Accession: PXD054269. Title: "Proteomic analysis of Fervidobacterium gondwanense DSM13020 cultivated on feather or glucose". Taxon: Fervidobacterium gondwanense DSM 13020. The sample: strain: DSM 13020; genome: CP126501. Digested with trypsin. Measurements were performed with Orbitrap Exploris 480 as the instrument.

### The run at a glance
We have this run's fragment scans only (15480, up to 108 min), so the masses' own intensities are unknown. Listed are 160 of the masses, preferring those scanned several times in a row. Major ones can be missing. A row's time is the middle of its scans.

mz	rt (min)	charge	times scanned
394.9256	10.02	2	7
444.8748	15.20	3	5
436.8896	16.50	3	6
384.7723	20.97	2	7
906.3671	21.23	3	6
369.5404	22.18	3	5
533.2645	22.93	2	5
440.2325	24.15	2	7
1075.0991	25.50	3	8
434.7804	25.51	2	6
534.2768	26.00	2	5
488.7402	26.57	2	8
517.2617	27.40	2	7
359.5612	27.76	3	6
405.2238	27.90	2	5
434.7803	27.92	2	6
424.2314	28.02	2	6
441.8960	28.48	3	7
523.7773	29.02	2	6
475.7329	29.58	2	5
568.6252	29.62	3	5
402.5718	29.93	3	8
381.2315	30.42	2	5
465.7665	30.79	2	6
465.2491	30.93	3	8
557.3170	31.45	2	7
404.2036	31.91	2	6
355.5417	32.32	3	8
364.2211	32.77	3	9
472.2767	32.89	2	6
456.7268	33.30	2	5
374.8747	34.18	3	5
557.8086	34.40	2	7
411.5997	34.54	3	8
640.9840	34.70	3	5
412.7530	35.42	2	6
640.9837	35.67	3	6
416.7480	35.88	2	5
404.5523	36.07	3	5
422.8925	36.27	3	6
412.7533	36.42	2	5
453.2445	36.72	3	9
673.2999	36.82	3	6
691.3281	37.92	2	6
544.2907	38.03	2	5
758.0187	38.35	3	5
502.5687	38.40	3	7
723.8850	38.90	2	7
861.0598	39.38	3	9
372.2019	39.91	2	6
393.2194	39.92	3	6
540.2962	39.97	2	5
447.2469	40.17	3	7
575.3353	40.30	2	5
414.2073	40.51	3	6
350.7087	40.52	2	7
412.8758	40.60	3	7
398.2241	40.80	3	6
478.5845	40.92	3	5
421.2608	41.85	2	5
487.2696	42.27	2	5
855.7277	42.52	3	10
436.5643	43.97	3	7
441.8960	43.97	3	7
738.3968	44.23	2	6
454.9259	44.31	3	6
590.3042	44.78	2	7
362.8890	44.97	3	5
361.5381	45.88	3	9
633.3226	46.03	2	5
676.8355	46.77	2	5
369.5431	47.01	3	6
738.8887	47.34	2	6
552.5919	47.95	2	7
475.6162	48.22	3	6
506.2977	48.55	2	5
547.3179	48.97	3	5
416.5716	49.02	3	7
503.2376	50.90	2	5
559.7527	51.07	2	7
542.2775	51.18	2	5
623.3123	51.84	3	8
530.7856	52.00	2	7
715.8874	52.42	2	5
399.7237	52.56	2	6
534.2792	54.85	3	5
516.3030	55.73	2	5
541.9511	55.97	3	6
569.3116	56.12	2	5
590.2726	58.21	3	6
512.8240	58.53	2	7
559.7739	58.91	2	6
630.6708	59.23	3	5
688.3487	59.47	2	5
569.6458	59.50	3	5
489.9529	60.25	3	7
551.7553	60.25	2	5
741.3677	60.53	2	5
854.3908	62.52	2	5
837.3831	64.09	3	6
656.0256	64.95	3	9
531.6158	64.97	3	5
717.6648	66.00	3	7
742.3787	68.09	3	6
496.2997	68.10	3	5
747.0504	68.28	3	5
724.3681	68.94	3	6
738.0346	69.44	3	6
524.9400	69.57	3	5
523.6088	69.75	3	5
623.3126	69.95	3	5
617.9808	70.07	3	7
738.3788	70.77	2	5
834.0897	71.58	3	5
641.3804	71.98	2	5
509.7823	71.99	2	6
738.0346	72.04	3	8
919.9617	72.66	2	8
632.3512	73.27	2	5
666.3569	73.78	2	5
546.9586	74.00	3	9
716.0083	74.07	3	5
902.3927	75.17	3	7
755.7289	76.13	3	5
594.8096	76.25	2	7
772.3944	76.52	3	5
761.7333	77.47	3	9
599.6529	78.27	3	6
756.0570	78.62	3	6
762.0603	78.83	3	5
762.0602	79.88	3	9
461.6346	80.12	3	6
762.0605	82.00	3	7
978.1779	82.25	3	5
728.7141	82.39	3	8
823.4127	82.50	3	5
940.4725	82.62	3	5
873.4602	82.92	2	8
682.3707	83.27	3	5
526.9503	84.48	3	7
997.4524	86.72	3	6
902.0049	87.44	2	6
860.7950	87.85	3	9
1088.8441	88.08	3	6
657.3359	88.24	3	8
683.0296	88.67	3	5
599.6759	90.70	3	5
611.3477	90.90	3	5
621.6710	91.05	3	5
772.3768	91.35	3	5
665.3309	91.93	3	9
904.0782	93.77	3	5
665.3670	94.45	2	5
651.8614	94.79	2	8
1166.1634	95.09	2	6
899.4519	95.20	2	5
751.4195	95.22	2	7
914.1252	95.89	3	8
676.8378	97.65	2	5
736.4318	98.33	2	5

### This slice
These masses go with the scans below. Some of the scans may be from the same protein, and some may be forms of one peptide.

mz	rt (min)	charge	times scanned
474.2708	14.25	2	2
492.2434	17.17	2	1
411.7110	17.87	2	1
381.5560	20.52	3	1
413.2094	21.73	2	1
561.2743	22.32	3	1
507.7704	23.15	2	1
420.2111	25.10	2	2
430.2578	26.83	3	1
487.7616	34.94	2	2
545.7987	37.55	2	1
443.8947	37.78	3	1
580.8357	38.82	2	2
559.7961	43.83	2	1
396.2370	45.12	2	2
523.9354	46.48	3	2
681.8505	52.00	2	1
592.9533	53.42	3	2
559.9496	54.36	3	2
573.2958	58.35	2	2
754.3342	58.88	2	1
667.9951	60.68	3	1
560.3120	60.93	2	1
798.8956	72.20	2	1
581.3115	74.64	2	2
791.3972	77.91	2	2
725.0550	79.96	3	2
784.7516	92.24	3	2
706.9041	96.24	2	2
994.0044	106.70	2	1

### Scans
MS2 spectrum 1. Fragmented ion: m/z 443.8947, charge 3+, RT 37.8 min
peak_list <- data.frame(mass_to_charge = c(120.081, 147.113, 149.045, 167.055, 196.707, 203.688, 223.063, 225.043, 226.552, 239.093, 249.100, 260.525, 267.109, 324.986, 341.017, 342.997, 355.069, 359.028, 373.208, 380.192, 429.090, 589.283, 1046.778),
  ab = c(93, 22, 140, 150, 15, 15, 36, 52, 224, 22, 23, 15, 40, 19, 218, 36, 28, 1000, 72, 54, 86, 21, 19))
What each peak is:
ion	m/z
y1 +K	147.113
y3 +PE	373.208
y5 +TD	589.283
b2 +EH	267.109
b3 +I	380.192
b2-H2O	249.100
imm(F)	120.081
Proposed peptide: EHIIFTTDPEK (confidence 90%)
From: Glucose-6-phosphate isomerase (pgi, A0A1M7T726)

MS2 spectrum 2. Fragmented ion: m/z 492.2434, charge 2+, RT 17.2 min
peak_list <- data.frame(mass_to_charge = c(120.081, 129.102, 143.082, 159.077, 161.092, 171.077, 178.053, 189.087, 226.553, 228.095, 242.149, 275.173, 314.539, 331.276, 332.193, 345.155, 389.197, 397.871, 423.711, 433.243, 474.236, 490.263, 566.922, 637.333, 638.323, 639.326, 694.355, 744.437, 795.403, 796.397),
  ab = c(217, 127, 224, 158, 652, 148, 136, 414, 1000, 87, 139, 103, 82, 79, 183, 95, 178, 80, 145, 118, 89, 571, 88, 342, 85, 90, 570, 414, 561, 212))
What each peak is:
ion	m/z
y3 +GAK	275.173
y4 +G	332.193
y5 +T	433.243
y6 +G	490.263
y7 +F	637.333
y8 +G	694.355
y9 +T	795.403
b2 +TS	189.087
y1-H2O	129.102
y9-H2O 2+	389.197
b2-H2O	171.077
a2	161.092
internal TG	159.077
imm(F)	120.081
Proposed peptide: TSTGFGTGGAK (confidence 99%)
From: Deoxyribose-phosphate aldolase (deoC, A0A1M7RTX6)

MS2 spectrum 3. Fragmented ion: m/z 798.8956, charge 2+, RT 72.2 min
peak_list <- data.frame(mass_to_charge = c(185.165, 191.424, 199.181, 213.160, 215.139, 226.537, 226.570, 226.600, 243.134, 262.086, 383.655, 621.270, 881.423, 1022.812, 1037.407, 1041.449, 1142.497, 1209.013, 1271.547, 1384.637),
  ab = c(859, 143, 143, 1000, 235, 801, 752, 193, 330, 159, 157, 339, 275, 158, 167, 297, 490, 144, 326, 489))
What each peak is:
ion	m/z
y5	621.270
y7 +FL	881.423
y8 +C[Carbamidomethyl]	1041.449
y9 +T	1142.497
y10 +E	1271.547
y11 +I	1384.637
b2 +VI	213.160
a2	185.165
internal LT	215.139
internal IE	243.134
internal TC[Carbamidomethyl]	262.086
Proposed peptide: VIIETC[Carbamidomethyl]FLTDEEK (confidence 99%)
From: Deoxyribose-phosphate aldolase (deoC, A0A1M7RTX6)

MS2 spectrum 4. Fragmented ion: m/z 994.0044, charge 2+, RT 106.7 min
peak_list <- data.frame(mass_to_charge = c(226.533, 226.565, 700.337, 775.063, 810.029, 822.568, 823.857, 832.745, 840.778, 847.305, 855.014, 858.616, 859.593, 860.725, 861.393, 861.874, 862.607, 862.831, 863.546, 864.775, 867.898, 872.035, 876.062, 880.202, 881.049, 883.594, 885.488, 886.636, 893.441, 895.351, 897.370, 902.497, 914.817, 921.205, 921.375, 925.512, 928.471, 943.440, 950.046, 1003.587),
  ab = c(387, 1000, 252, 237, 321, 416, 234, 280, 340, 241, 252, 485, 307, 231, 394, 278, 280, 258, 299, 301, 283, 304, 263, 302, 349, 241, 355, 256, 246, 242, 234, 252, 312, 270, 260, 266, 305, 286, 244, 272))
What each peak is: -
Proposed peptide: none found

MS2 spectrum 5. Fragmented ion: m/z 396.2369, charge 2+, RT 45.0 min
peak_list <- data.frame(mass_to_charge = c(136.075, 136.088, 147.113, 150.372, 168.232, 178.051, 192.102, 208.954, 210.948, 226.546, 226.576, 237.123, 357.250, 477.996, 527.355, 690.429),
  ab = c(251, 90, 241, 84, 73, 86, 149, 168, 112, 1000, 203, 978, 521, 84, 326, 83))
What each peak is:
ion	m/z
y1 +K	147.113
y3 +PI	357.250
y5 +GL	527.355
y6 +Y	690.429
a2	237.123
imm(Y)	136.075
Proposed peptide: TYGLPIK (confidence 95%)
From: Leucine--tRNA ligase (leuS, A0A1M7RUM5)

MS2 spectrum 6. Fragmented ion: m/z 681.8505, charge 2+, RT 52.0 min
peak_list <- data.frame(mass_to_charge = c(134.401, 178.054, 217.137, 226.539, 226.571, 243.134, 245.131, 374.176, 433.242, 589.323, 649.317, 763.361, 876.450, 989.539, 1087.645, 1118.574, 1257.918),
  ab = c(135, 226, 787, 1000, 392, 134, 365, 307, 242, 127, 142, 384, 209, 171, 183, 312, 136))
What each peak is:
ion	m/z
y5	433.242
y7 +SE	649.317
y8 +N	763.361
y9 +I	876.450
y11 +EL	1118.574
b2 +MI	245.131
b3 +E	374.176
a2	217.137
internal IE	243.134
Proposed peptide: MIELINSEGAGTK (confidence 99%)
From: Leucine--tRNA ligase (leuS, A0A1M7RUM5)

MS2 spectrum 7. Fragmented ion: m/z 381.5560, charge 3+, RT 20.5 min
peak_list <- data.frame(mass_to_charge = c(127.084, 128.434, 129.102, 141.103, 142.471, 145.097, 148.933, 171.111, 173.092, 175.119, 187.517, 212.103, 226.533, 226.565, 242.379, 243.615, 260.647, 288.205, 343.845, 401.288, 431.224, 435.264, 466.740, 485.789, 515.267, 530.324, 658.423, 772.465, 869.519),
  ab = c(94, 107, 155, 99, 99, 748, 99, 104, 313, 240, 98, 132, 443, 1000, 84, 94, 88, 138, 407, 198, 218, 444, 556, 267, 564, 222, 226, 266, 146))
What each peak is:
ion	m/z
y1 +R	175.119
y2 +L	288.205
y3 +L	401.288
y4 +E	530.324
y5 +K	658.423
y6 +N	772.465
y7 +P	869.519
y7 2+	435.264
y8 2+ +T	485.789
b2 +TA	173.092
a2	145.097
internal PN	212.103
Proposed peptide: TATPNKELLR (confidence 99%)
From: Leucine--tRNA ligase (leuS, A0A1M7RUM5)

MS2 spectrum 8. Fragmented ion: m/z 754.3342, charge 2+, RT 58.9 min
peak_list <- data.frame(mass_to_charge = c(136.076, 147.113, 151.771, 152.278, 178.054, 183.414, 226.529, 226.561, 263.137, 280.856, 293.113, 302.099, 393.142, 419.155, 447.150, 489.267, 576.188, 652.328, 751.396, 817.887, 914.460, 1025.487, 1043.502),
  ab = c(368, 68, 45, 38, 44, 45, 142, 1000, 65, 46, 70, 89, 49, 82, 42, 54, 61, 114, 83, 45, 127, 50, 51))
What each peak is:
ion	m/z
y1 +K	147.113
y4 +NDI	489.267
y5 +Y	652.328
y6 +V	751.396
y7 +Y	914.460
y8 +E	1043.502
b3 +EGD	302.099
y8-H2O	1025.487
b4-H2O	447.150
b5-H2O	576.188
internal YND	393.142
imm(Y)	136.076
Proposed peptide: EGDYEYVYNDIK (confidence 99%)
From: Deoxyribose-phosphate aldolase (deoC, A0A1M7RTX6)

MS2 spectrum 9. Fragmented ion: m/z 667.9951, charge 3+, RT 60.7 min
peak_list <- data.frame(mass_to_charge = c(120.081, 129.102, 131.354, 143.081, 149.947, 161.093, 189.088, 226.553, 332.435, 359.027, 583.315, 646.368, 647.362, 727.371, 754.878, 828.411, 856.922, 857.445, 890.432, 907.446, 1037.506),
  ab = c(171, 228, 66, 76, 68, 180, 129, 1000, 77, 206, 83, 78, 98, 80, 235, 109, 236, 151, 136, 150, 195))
What each peak is:
ion	m/z
y5	646.368
y7 +ED	890.432
y8 +F	1037.506
y14 2+	754.878
y15 2+ +F	828.411
y16 2+ +G	856.922
y17 2+ +T	907.446
b2 +TS	189.088
a2	161.093
imm(F)	120.081
Proposed peptide: TSTGFGTGGAKFEDVQLMR (confidence 90%)
From: Deoxyribose-phosphate aldolase (deoC, A0A1M7RTX6)

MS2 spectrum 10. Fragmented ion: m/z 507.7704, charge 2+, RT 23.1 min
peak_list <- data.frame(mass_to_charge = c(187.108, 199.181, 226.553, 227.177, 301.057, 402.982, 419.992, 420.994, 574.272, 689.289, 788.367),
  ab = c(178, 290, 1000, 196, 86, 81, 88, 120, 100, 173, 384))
What each peak is:
ion	m/z
y5	574.272
y6 +D	689.289
y7 +V	788.367
b2 +LL	227.177
a2	199.181
Proposed peptide: LLVDNNNGR (confidence 90%)
From: Carbohydrate ABC transporter substrate-binding protein, CUT1 family (TC 3.A.1.1.-) (SAMN02745226_00453, A0A1M7S448)

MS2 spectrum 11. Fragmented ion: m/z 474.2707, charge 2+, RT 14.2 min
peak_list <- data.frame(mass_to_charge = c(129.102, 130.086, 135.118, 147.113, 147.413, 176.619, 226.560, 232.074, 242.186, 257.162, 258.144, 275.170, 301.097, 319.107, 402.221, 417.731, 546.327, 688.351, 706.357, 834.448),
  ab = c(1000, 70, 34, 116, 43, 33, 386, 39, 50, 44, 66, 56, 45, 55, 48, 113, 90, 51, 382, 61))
What each peak is:
ion	m/z
y1 +K	147.113
y2 +Q	275.170
y5 +ASL	546.327
y6 +C[Carbamidomethyl]	706.357
y7 +K	834.448
y7 2+	417.731
b2 +LK	242.186
b3 +C[Carbamidomethyl]	402.221
y1-H2O	129.102
y1-NH3	130.086
y2-H2O	257.162
y2-NH3	258.144
y6-H2O	688.351
internal C[Carbamidomethyl]AS-H2O	301.097
internal C[Carbamidomethyl]AS	319.107
Proposed peptide: LKC[Carbamidomethyl]ASLQK (confidence 90%)

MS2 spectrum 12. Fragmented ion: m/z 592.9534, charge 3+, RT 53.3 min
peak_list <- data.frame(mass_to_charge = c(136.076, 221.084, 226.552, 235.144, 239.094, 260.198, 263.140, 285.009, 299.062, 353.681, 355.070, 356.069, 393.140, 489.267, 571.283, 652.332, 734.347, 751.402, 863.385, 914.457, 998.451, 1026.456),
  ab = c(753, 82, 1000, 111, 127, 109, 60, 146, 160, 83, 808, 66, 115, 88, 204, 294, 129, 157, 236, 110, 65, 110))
Relative to scan 8, the neutral mass is about 269.18 Da heavier. Shared peaks include scan 8's y4, y5, y6 and y7. Shifted by that mass: scan 8's b3 to 571.283 (b5 here).
What each peak is:
ion	m/z
y2 +IK	260.198
y4 +ND	489.267
y5 +Y	652.332
y6 +V	751.402
y7 +Y	914.457
b5	571.283
b6 +Y	734.347
b7 +E	863.385
b8 +Y	1026.456
internal YV-CO	235.144
internal YV	263.140
internal YND	393.140
imm(Y)	136.076
Proposed peptide: LREGDYEYVYNDIK (confidence 99%)
From: Deoxyribose-phosphate aldolase (deoC, A0A1M7RTX6)

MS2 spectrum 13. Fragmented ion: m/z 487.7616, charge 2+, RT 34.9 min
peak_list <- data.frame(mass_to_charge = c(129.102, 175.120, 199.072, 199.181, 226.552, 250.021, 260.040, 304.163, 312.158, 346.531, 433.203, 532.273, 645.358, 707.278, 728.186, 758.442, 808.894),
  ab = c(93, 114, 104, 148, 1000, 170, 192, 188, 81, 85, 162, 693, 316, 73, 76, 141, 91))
What each peak is:
ion	m/z
y1 +R	175.120
y2 +E	304.163
y3 +E	433.203
y4 +V	532.273
y5 +I	645.358
y6 +L	758.442
b2-H2O	199.072
b3-H2O	312.158
Proposed peptide: ESLIVEER (confidence 99%)
From: Leucine--tRNA ligase (leuS, A0A1M7RUM5)

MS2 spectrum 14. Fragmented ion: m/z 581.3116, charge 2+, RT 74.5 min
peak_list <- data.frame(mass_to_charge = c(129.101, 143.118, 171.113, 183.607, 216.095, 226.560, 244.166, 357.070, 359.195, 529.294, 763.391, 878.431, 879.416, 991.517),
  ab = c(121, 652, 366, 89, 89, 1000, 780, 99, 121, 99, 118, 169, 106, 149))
What each peak is:
ion	m/z
y2 +PK	244.166
y3 +D	359.195
y5 +GL	529.294
y7 +AY	763.391
y8 +D	878.431
y9 +L	991.517
b2 +GI	171.113
y1-H2O	129.101
a2	143.118
Proposed peptide: GILDAYGLDPK (confidence 99%)
From: Glucose-6-phosphate isomerase (pgi, A0A1M7T726)

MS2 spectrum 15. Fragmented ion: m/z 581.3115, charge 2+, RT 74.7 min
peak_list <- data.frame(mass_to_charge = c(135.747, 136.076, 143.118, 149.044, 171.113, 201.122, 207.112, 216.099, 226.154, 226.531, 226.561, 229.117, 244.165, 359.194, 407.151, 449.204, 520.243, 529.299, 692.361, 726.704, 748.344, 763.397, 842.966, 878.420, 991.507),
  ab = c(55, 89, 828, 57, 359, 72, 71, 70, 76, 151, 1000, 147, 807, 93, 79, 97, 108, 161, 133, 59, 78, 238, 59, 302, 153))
Same precursor as scan 14 and at about the same time. The peaks in common include that scan's b2, y2, y3, y5, y7, y8 and y9.
What each peak is:
ion	m/z
y2 +PK	244.165
y3 +D	359.194
y5 +GL	529.299
y6 +Y	692.361
y7 +A	763.397
y8 +D	878.420
y9 +L	991.507
b2 +GI	171.113
y2-H2O	226.154
a2	143.118
internal LD-CO	201.122
internal LD	229.117
internal YGLD	449.204
imm(Y)	136.076
Proposed peptide: GILDAYGLDPK (confidence 99%)
From: Glucose-6-phosphate isomerase (pgi, A0A1M7T726)

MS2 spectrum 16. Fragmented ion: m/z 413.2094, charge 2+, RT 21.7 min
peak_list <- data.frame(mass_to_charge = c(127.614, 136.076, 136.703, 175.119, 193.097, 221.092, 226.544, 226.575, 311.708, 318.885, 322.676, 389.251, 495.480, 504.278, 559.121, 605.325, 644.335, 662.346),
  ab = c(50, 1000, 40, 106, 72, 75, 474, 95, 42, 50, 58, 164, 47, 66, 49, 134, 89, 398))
What each peak is:
ion	m/z
y1 +R	175.119
y3 +TL	389.251
y4 +D	504.278
y5 +T	605.325
y6 +G	662.346
b2 +YG	221.092
y6-H2O	644.335
a2	193.097
imm(Y)	136.076
Proposed peptide: YGTDTLR (confidence 99%)
From: Leucine--tRNA ligase (leuS, A0A1M7RUM5)

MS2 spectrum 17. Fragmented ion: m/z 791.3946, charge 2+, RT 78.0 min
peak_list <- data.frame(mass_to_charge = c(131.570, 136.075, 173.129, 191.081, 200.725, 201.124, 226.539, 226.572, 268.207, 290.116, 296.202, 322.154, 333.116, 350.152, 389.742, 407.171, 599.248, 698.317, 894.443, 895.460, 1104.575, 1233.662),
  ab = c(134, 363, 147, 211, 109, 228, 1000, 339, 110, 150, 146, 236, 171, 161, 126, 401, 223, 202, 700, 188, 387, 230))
What each peak is:
ion	m/z
y4	599.248
y5 +V	698.317
y7 +PV	894.443
y9 +PI	1104.575
b2 +YW	350.152
b3 +G	407.171
a2	322.154
imm(Y)	136.075
Proposed peptide: YWGAPIPVVYC[Carbamidomethyl]EK (confidence 99%)
From: Leucine--tRNA ligase (leuS, A0A1M7RUM5)

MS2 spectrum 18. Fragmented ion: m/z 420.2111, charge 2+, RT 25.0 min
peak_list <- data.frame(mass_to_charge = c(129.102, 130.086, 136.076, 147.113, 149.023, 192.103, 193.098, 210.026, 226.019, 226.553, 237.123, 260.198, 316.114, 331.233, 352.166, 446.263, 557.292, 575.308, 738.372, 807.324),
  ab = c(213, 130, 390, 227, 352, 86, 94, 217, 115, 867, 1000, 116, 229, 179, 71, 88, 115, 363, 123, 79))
What each peak is:
ion	m/z
y1 +K	147.113
y2 +L	260.198
y3 +A	331.233
y4 +D	446.263
y5 +E	575.308
y6 +Y	738.372
y1-H2O	129.102
y1-NH3	130.086
y5-H2O	557.292
a2	237.123
internal EDA	316.114
imm(Y)	136.076
Proposed peptide: TYEDALK (confidence 98%)
From: Deoxyribose-phosphate aldolase (deoC, A0A1M7RTX6)

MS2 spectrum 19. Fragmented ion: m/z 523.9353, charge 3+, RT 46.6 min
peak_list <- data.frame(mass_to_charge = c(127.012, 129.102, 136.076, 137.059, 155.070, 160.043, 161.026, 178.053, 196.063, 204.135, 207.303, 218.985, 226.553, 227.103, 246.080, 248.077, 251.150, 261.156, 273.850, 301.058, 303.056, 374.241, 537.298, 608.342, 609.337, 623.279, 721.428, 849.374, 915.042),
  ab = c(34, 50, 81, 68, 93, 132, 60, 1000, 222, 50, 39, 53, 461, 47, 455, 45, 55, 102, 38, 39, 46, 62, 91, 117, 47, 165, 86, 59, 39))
What each peak is:
ion	m/z
y2 +GK	204.135
y3 +G	261.156
y4 +L	374.241
y5 +Y	537.298
y6 +A	608.342
y7 +L	721.428
b2 +LH	251.150
b5 +ENE	623.279
b7 +PE	849.374
y1-H2O	129.102
imm(Y)	136.076
Proposed peptide: LHENEPELAYLGGK (confidence 99%)
From: Glucose-6-phosphate isomerase (pgi, A0A1M7T726)

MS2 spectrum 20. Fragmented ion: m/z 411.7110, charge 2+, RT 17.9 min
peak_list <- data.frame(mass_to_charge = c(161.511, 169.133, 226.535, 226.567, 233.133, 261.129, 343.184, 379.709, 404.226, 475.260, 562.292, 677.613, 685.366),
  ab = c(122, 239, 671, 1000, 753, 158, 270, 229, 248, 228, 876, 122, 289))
What each peak is:
ion	m/z
y4	404.226
y5 +A	475.260
y6 +S	562.292
b2 +M[Oxidation]L	261.129
a2	233.133
precursor-CH4SO 2+	379.709
Proposed peptide: M[Oxidation]LSAGATR (confidence 85%) or something else (confidence 15%)
From: Deoxyribose-phosphate aldolase (deoC, A0A1M7RTX6)

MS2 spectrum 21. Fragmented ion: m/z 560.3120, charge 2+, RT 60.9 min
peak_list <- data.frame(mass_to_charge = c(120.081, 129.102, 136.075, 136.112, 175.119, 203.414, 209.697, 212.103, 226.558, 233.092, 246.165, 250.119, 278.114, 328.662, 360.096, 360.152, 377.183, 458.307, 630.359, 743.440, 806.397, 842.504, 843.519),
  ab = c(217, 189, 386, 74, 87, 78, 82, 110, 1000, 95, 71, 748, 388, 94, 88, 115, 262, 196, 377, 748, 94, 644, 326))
What each peak is:
ion	m/z
y1 +R	175.119
y4 +IVA	458.307
y6 +GD	630.359
y7 +I	743.440
y8 +V	842.504
b2 +NY	278.114
b3 +V	377.183
b3-NH3	360.152
a2	250.119
imm(Y)	136.075
Proposed peptide: NYVIGDIVAR (confidence 99%)
From: Leucine--tRNA ligase (leuS, A0A1M7RUM5)

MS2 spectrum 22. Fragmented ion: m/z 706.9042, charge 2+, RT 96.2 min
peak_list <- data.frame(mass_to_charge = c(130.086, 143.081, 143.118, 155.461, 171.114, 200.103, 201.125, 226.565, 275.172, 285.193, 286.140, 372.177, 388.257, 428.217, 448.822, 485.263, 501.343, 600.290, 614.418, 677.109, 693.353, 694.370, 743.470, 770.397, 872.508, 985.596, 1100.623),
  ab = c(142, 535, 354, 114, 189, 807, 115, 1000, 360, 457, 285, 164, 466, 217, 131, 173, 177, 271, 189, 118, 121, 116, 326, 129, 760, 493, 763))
What each peak is:
ion	m/z
y3 +GAK	275.172
y4 +I	388.257
y5 +I	501.343
y6 +L	614.418
y7 +E	743.470
y8 +E	872.508
y9 +I	985.596
y10 +D	1100.623
b2 +AA	143.081
b3 +G	200.103
b5 +LD	428.217
y1-NH3	130.086
y2-NH3	201.125
internal GL-CO	143.118
internal GL	171.114
internal GLD	286.140
internal IEE	372.177
internal IEEL	485.263
Proposed peptide: AAGLDIEELIIGAK (confidence 99%)
From: Glucose-6-phosphate isomerase (pgi, A0A1M7T726)

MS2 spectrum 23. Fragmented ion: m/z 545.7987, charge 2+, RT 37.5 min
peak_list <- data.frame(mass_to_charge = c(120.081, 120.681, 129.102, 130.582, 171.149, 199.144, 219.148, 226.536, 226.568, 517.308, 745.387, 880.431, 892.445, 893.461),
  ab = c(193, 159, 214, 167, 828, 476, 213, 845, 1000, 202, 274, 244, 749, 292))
What each peak is:
ion	m/z
y5	517.308
y7 +NN	745.387
y8 +F	892.445
b2 +VV	199.144
y1-H2O	129.102
a2	171.149
imm(F)	120.081
Proposed peptide: VVFNNEAGLK (confidence 90%)
From: Carbohydrate ABC transporter substrate-binding protein, CUT1 family (TC 3.A.1.1.-) (SAMN02745226_00453, A0A1M7S448)

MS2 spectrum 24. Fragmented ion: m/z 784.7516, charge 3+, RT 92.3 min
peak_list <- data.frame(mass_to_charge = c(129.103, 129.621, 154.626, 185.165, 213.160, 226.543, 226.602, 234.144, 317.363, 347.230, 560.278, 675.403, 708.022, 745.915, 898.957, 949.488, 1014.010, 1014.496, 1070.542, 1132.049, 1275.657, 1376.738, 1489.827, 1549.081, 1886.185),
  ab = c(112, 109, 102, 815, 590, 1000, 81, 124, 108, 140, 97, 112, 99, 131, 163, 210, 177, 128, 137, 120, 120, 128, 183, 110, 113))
What each peak is:
ion	m/z
y2 +SK	234.144
y3 +I	347.230
y7	675.403
y12	1275.657
y13 +T	1376.738
y14 +L	1489.827
y16 2+ +C[Carbamidomethyl]F	898.957
y17 2+ +T	949.488
y18 2+ +E	1014.010
y19 2+ +I	1070.542
b2 +VI	213.160
y1-H2O	129.103
a2	185.165
Proposed peptide: VIIETC[Carbamidomethyl]FLTDEEKVAASVISK (confidence 99%)
From: Deoxyribose-phosphate aldolase (deoC, A0A1M7RTX6)

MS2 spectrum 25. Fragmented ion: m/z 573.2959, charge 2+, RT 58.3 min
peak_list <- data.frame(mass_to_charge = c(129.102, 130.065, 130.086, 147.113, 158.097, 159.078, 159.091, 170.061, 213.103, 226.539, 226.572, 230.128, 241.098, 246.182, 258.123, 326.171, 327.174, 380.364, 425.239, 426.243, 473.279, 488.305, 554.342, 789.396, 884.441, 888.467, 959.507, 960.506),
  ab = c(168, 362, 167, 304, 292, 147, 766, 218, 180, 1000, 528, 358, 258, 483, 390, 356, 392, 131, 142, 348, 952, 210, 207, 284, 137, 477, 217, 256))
What each peak is:
ion	m/z
y1 +K	147.113
y2 +V	246.182
y4 +IE	488.305
y7 +DGE	789.396
y8 +V	888.467
y9 +A	959.507
b2 +WA	258.123
y1-H2O	129.102
y1-NH3	130.086
a2	230.128
imm(W)	159.091
y9 M+1	960.506
Proposed peptide: WAVDGEIEVK (confidence 99%)
From: Deoxyribose-phosphate aldolase (deoC, A0A1M7RTX6)

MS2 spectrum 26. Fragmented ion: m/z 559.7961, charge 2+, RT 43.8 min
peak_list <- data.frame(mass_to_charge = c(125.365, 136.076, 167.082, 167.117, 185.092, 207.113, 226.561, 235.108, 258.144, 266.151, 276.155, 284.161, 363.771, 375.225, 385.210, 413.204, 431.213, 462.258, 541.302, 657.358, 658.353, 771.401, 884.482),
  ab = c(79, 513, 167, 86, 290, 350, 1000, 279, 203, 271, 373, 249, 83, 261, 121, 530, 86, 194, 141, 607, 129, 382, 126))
What each peak is:
ion	m/z
y2 +EK	276.155
y6	657.358
y7 +N	771.401
y8 +I	884.482
b2 +YA	235.108
y2-H2O	258.144
a2	207.113
imm(Y)	136.076
Proposed peptide: YAINPLNGEK (confidence 90%)
From: Leucine--tRNA ligase (leuS, A0A1M7RUM5)

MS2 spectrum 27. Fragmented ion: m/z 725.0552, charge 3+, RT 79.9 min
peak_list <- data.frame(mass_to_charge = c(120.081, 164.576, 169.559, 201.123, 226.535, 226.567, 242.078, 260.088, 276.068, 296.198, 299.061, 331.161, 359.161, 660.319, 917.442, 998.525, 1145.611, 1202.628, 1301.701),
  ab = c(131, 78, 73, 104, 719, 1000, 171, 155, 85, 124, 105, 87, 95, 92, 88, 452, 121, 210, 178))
What each peak is:
ion	m/z
y6	660.319
y10	998.525
y11 +F	1145.611
y12 +G	1202.628
y13 +V	1301.701
b3 +GSD	260.088
b4 +V	359.161
b3-H2O	242.078
imm(F)	120.081
Proposed peptide: GSDVLTVTVVGFPLGATSTHSK (confidence 90%)
From: Deoxyribose-phosphate aldolase (deoC, A0A1M7RTX6)

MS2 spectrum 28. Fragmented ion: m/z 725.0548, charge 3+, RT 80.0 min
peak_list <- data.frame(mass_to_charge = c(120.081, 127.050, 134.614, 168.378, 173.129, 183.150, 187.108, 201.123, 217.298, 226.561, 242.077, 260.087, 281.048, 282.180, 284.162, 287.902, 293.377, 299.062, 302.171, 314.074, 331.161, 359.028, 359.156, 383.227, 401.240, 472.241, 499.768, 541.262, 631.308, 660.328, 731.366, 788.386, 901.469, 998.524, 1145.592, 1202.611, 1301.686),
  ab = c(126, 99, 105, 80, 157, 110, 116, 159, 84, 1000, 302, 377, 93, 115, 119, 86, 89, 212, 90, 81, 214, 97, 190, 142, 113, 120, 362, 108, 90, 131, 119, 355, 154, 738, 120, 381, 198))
Same precursor as scan 27 and at about the same time. The peaks in common include scan 27's b3, b4, y6, y10, y11, y12 and y13.
What each peak is:
ion	m/z
y6	660.328
y7 +A	731.366
y8 +G	788.386
y9 +L	901.469
y10 +P	998.524
y10 2+	499.768
y11 +F	1145.592
y12 +G	1202.611
y13 +V	1301.686
b3 +GSD	260.087
b4 +V	359.156
b5 +L	472.241
b2-H2O	127.050
b3-H2O	242.077
a4	331.161
internal TV-CO	173.129
internal TV	201.123
internal TVT-H2O	284.162
internal TVT	302.171
internal TVTV	401.240
imm(F)	120.081
Proposed peptide: GSDVLTVTVVGFPLGATSTHSK (confidence 99%)
From: Deoxyribose-phosphate aldolase (deoC, A0A1M7RTX6)

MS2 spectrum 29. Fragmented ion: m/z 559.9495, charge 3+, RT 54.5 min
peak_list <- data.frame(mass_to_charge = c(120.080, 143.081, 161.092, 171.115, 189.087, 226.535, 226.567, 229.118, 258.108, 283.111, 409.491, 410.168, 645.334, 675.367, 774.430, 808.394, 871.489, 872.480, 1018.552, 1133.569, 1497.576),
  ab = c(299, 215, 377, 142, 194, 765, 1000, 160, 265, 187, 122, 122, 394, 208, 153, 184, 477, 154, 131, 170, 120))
What each peak is:
ion	m/z
y6	675.367
y7 +V	774.430
y8 +P	871.489
y9 +F	1018.552
y10 +D	1133.569
b2 +ST	189.087
a2	161.092
internal GAE	258.108
imm(F)	120.080
Proposed peptide: STGAEVDFPVDGLDKK (confidence 90%)
From: Leucine--tRNA ligase (leuS, A0A1M7RUM5)

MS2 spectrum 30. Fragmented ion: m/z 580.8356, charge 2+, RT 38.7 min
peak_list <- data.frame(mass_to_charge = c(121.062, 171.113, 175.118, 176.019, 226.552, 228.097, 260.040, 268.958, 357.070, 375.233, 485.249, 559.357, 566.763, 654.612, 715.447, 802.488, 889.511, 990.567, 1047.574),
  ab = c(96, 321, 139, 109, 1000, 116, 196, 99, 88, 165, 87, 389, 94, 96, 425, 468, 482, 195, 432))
What each peak is:
ion	m/z
y1 +R	175.118
y3 +VT	375.233
y5 +AI	559.357
y7 +GV	715.447
y8 +S	802.488
y9 +S	889.511
y10 +T	990.567
y11 +G	1047.574
b2 +IG	171.113
Proposed peptide: IGTSSGVAIVTR (confidence 99%)
From: Deoxyribose-phosphate aldolase (deoC, A0A1M7RTX6)

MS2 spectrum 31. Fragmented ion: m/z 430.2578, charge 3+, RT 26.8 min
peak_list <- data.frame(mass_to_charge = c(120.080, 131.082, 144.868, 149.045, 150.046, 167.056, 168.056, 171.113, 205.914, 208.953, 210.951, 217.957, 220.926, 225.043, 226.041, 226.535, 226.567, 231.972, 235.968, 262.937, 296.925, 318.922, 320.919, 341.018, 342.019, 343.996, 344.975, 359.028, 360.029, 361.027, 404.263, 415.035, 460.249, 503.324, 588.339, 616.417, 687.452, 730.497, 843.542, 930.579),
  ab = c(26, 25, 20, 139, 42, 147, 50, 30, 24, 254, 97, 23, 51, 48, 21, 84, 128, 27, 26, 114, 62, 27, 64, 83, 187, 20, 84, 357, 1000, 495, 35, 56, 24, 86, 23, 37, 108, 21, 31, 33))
Relative to scan 30, this peptide measures about 128.09 Da heavier. The peaks in common include scan 30's b2. Moved by the same mass: scan 30's y3 to 503.324 (y4 here), y5 to 687.452 (y6 here), y7 to 843.542 (y8 here), y8 to 930.579 (y9 here).
What each peak is:
ion	m/z
y3 +TRK	404.263
y4 +V	503.324
y5 +I	616.417
y6 +A	687.452
y8 +GV	843.542
y9 +S	930.579
y12 2+ +GTS	588.339
b2 +IG	171.113
Proposed peptide: IGTSSGVAIVTRK (confidence 90%)
From: Deoxyribose-phosphate aldolase (deoC, A0A1M7RTX6)

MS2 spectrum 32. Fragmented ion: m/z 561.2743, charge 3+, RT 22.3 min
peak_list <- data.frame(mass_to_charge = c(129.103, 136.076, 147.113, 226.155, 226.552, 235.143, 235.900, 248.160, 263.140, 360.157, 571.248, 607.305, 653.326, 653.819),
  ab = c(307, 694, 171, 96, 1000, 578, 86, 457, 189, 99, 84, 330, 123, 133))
What each peak is:
ion	m/z
y1 +K	147.113
y2 +T	248.160
y5 +PFD	607.305
y11 2+	653.326
b2 +YV	263.140
y1-H2O	129.103
b3-NH3	360.157
a2	235.143
internal PK	226.155
imm(Y)	136.076
Proposed peptide: YVNPKDDDKPFDTK (confidence 90%)
From: Leucine--tRNA ligase (leuS, A0A1M7RUM5)

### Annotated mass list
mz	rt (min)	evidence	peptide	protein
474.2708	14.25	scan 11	LKC[Carbamidomethyl]ASLQK	-
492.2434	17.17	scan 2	TSTGFGTGGAK	deoC
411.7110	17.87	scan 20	M[Oxidation]LSAGATR	deoC
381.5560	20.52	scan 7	TATPNKELLR	leuS
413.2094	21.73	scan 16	YGTDTLR	leuS
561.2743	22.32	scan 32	YVNPKDDDKPFDTK	leuS
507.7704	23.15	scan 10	LLVDNNNGR	Carbohydrate ABC transporter substrate-binding protein, CUT1 family (TC 3.A.1.1.-) (A0A1M7S448)
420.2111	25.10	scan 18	TYEDALK	deoC
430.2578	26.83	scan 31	IGTSSGVAIVTRK	deoC
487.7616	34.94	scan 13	ESLIVEER	leuS
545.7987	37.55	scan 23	VVFNNEAGLK	Carbohydrate ABC transporter substrate-binding protein, CUT1 family (TC 3.A.1.1.-) (A0A1M7S448)
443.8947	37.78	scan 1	EHIIFTTDPEK	pgi
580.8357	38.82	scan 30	IGTSSGVAIVTR	deoC
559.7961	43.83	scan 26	YAINPLNGEK	leuS
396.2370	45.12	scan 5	TYGLPIK	leuS
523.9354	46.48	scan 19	LHENEPELAYLGGK	pgi
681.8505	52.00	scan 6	MIELINSEGAGTK	leuS
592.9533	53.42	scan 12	LREGDYEYVYNDIK	deoC
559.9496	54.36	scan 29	STGAEVDFPVDGLDKK	leuS
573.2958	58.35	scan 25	WAVDGEIEVK	deoC
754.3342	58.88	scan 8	EGDYEYVYNDIK	deoC
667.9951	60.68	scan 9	TSTGFGTGGAKFEDVQLMR	deoC
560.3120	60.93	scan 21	NYVIGDIVAR	leuS
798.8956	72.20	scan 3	VIIETC[Carbamidomethyl]FLTDEEK	deoC
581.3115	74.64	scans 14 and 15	GILDAYGLDPK	pgi
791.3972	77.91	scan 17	YWGAPIPVVYC[Carbamidomethyl]EK	leuS
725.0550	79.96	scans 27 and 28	GSDVLTVTVVGFPLGATSTHSK	deoC
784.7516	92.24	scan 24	VIIETC[Carbamidomethyl]FLTDEEKVAASVISK	deoC
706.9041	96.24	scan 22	AAGLDIEELIIGAK	pgi
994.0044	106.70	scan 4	unknown	-

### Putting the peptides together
- Scans 1, 14, 15, 19 and 22: 4 peptides of Glucose-6-phosphate isomerase (pgi, A0A1M7T726). These scans cover residues 154-175, 213-226 and 343-356 of its 453 residues.
- Scans 2, 3, 8, 9, 12, 18, 20, 24, 25, 27, 28, 30 and 31: 12 peptides of Deoxyribose-phosphate aldolase (deoC, A0A1M7RTX6). These scans cover residues 81-102, 126-139, 151-171, 180-208 and 215-242 of its 249 residues.
- Scans 5, 6, 7, 13, 16, 17, 21, 26, 29 and 32: 10 peptides of Leucine--tRNA ligase (leuS, A0A1M7RUM5). These scans cover residues 54-63, 226-241, 309-318, 352-358, 427-439, 506-519, 596-602, 639-651, 702-711 and 739-746 of its 818 residues.
- Scans 10 and 23: 2 peptides of Carbohydrate ABC transporter substrate-binding protein, CUT1 family (TC 3.A.1.1.-) (SAMN02745226_00453, A0A1M7S448). These scans cover residues 204-212 and 219-228 of its 432 residues.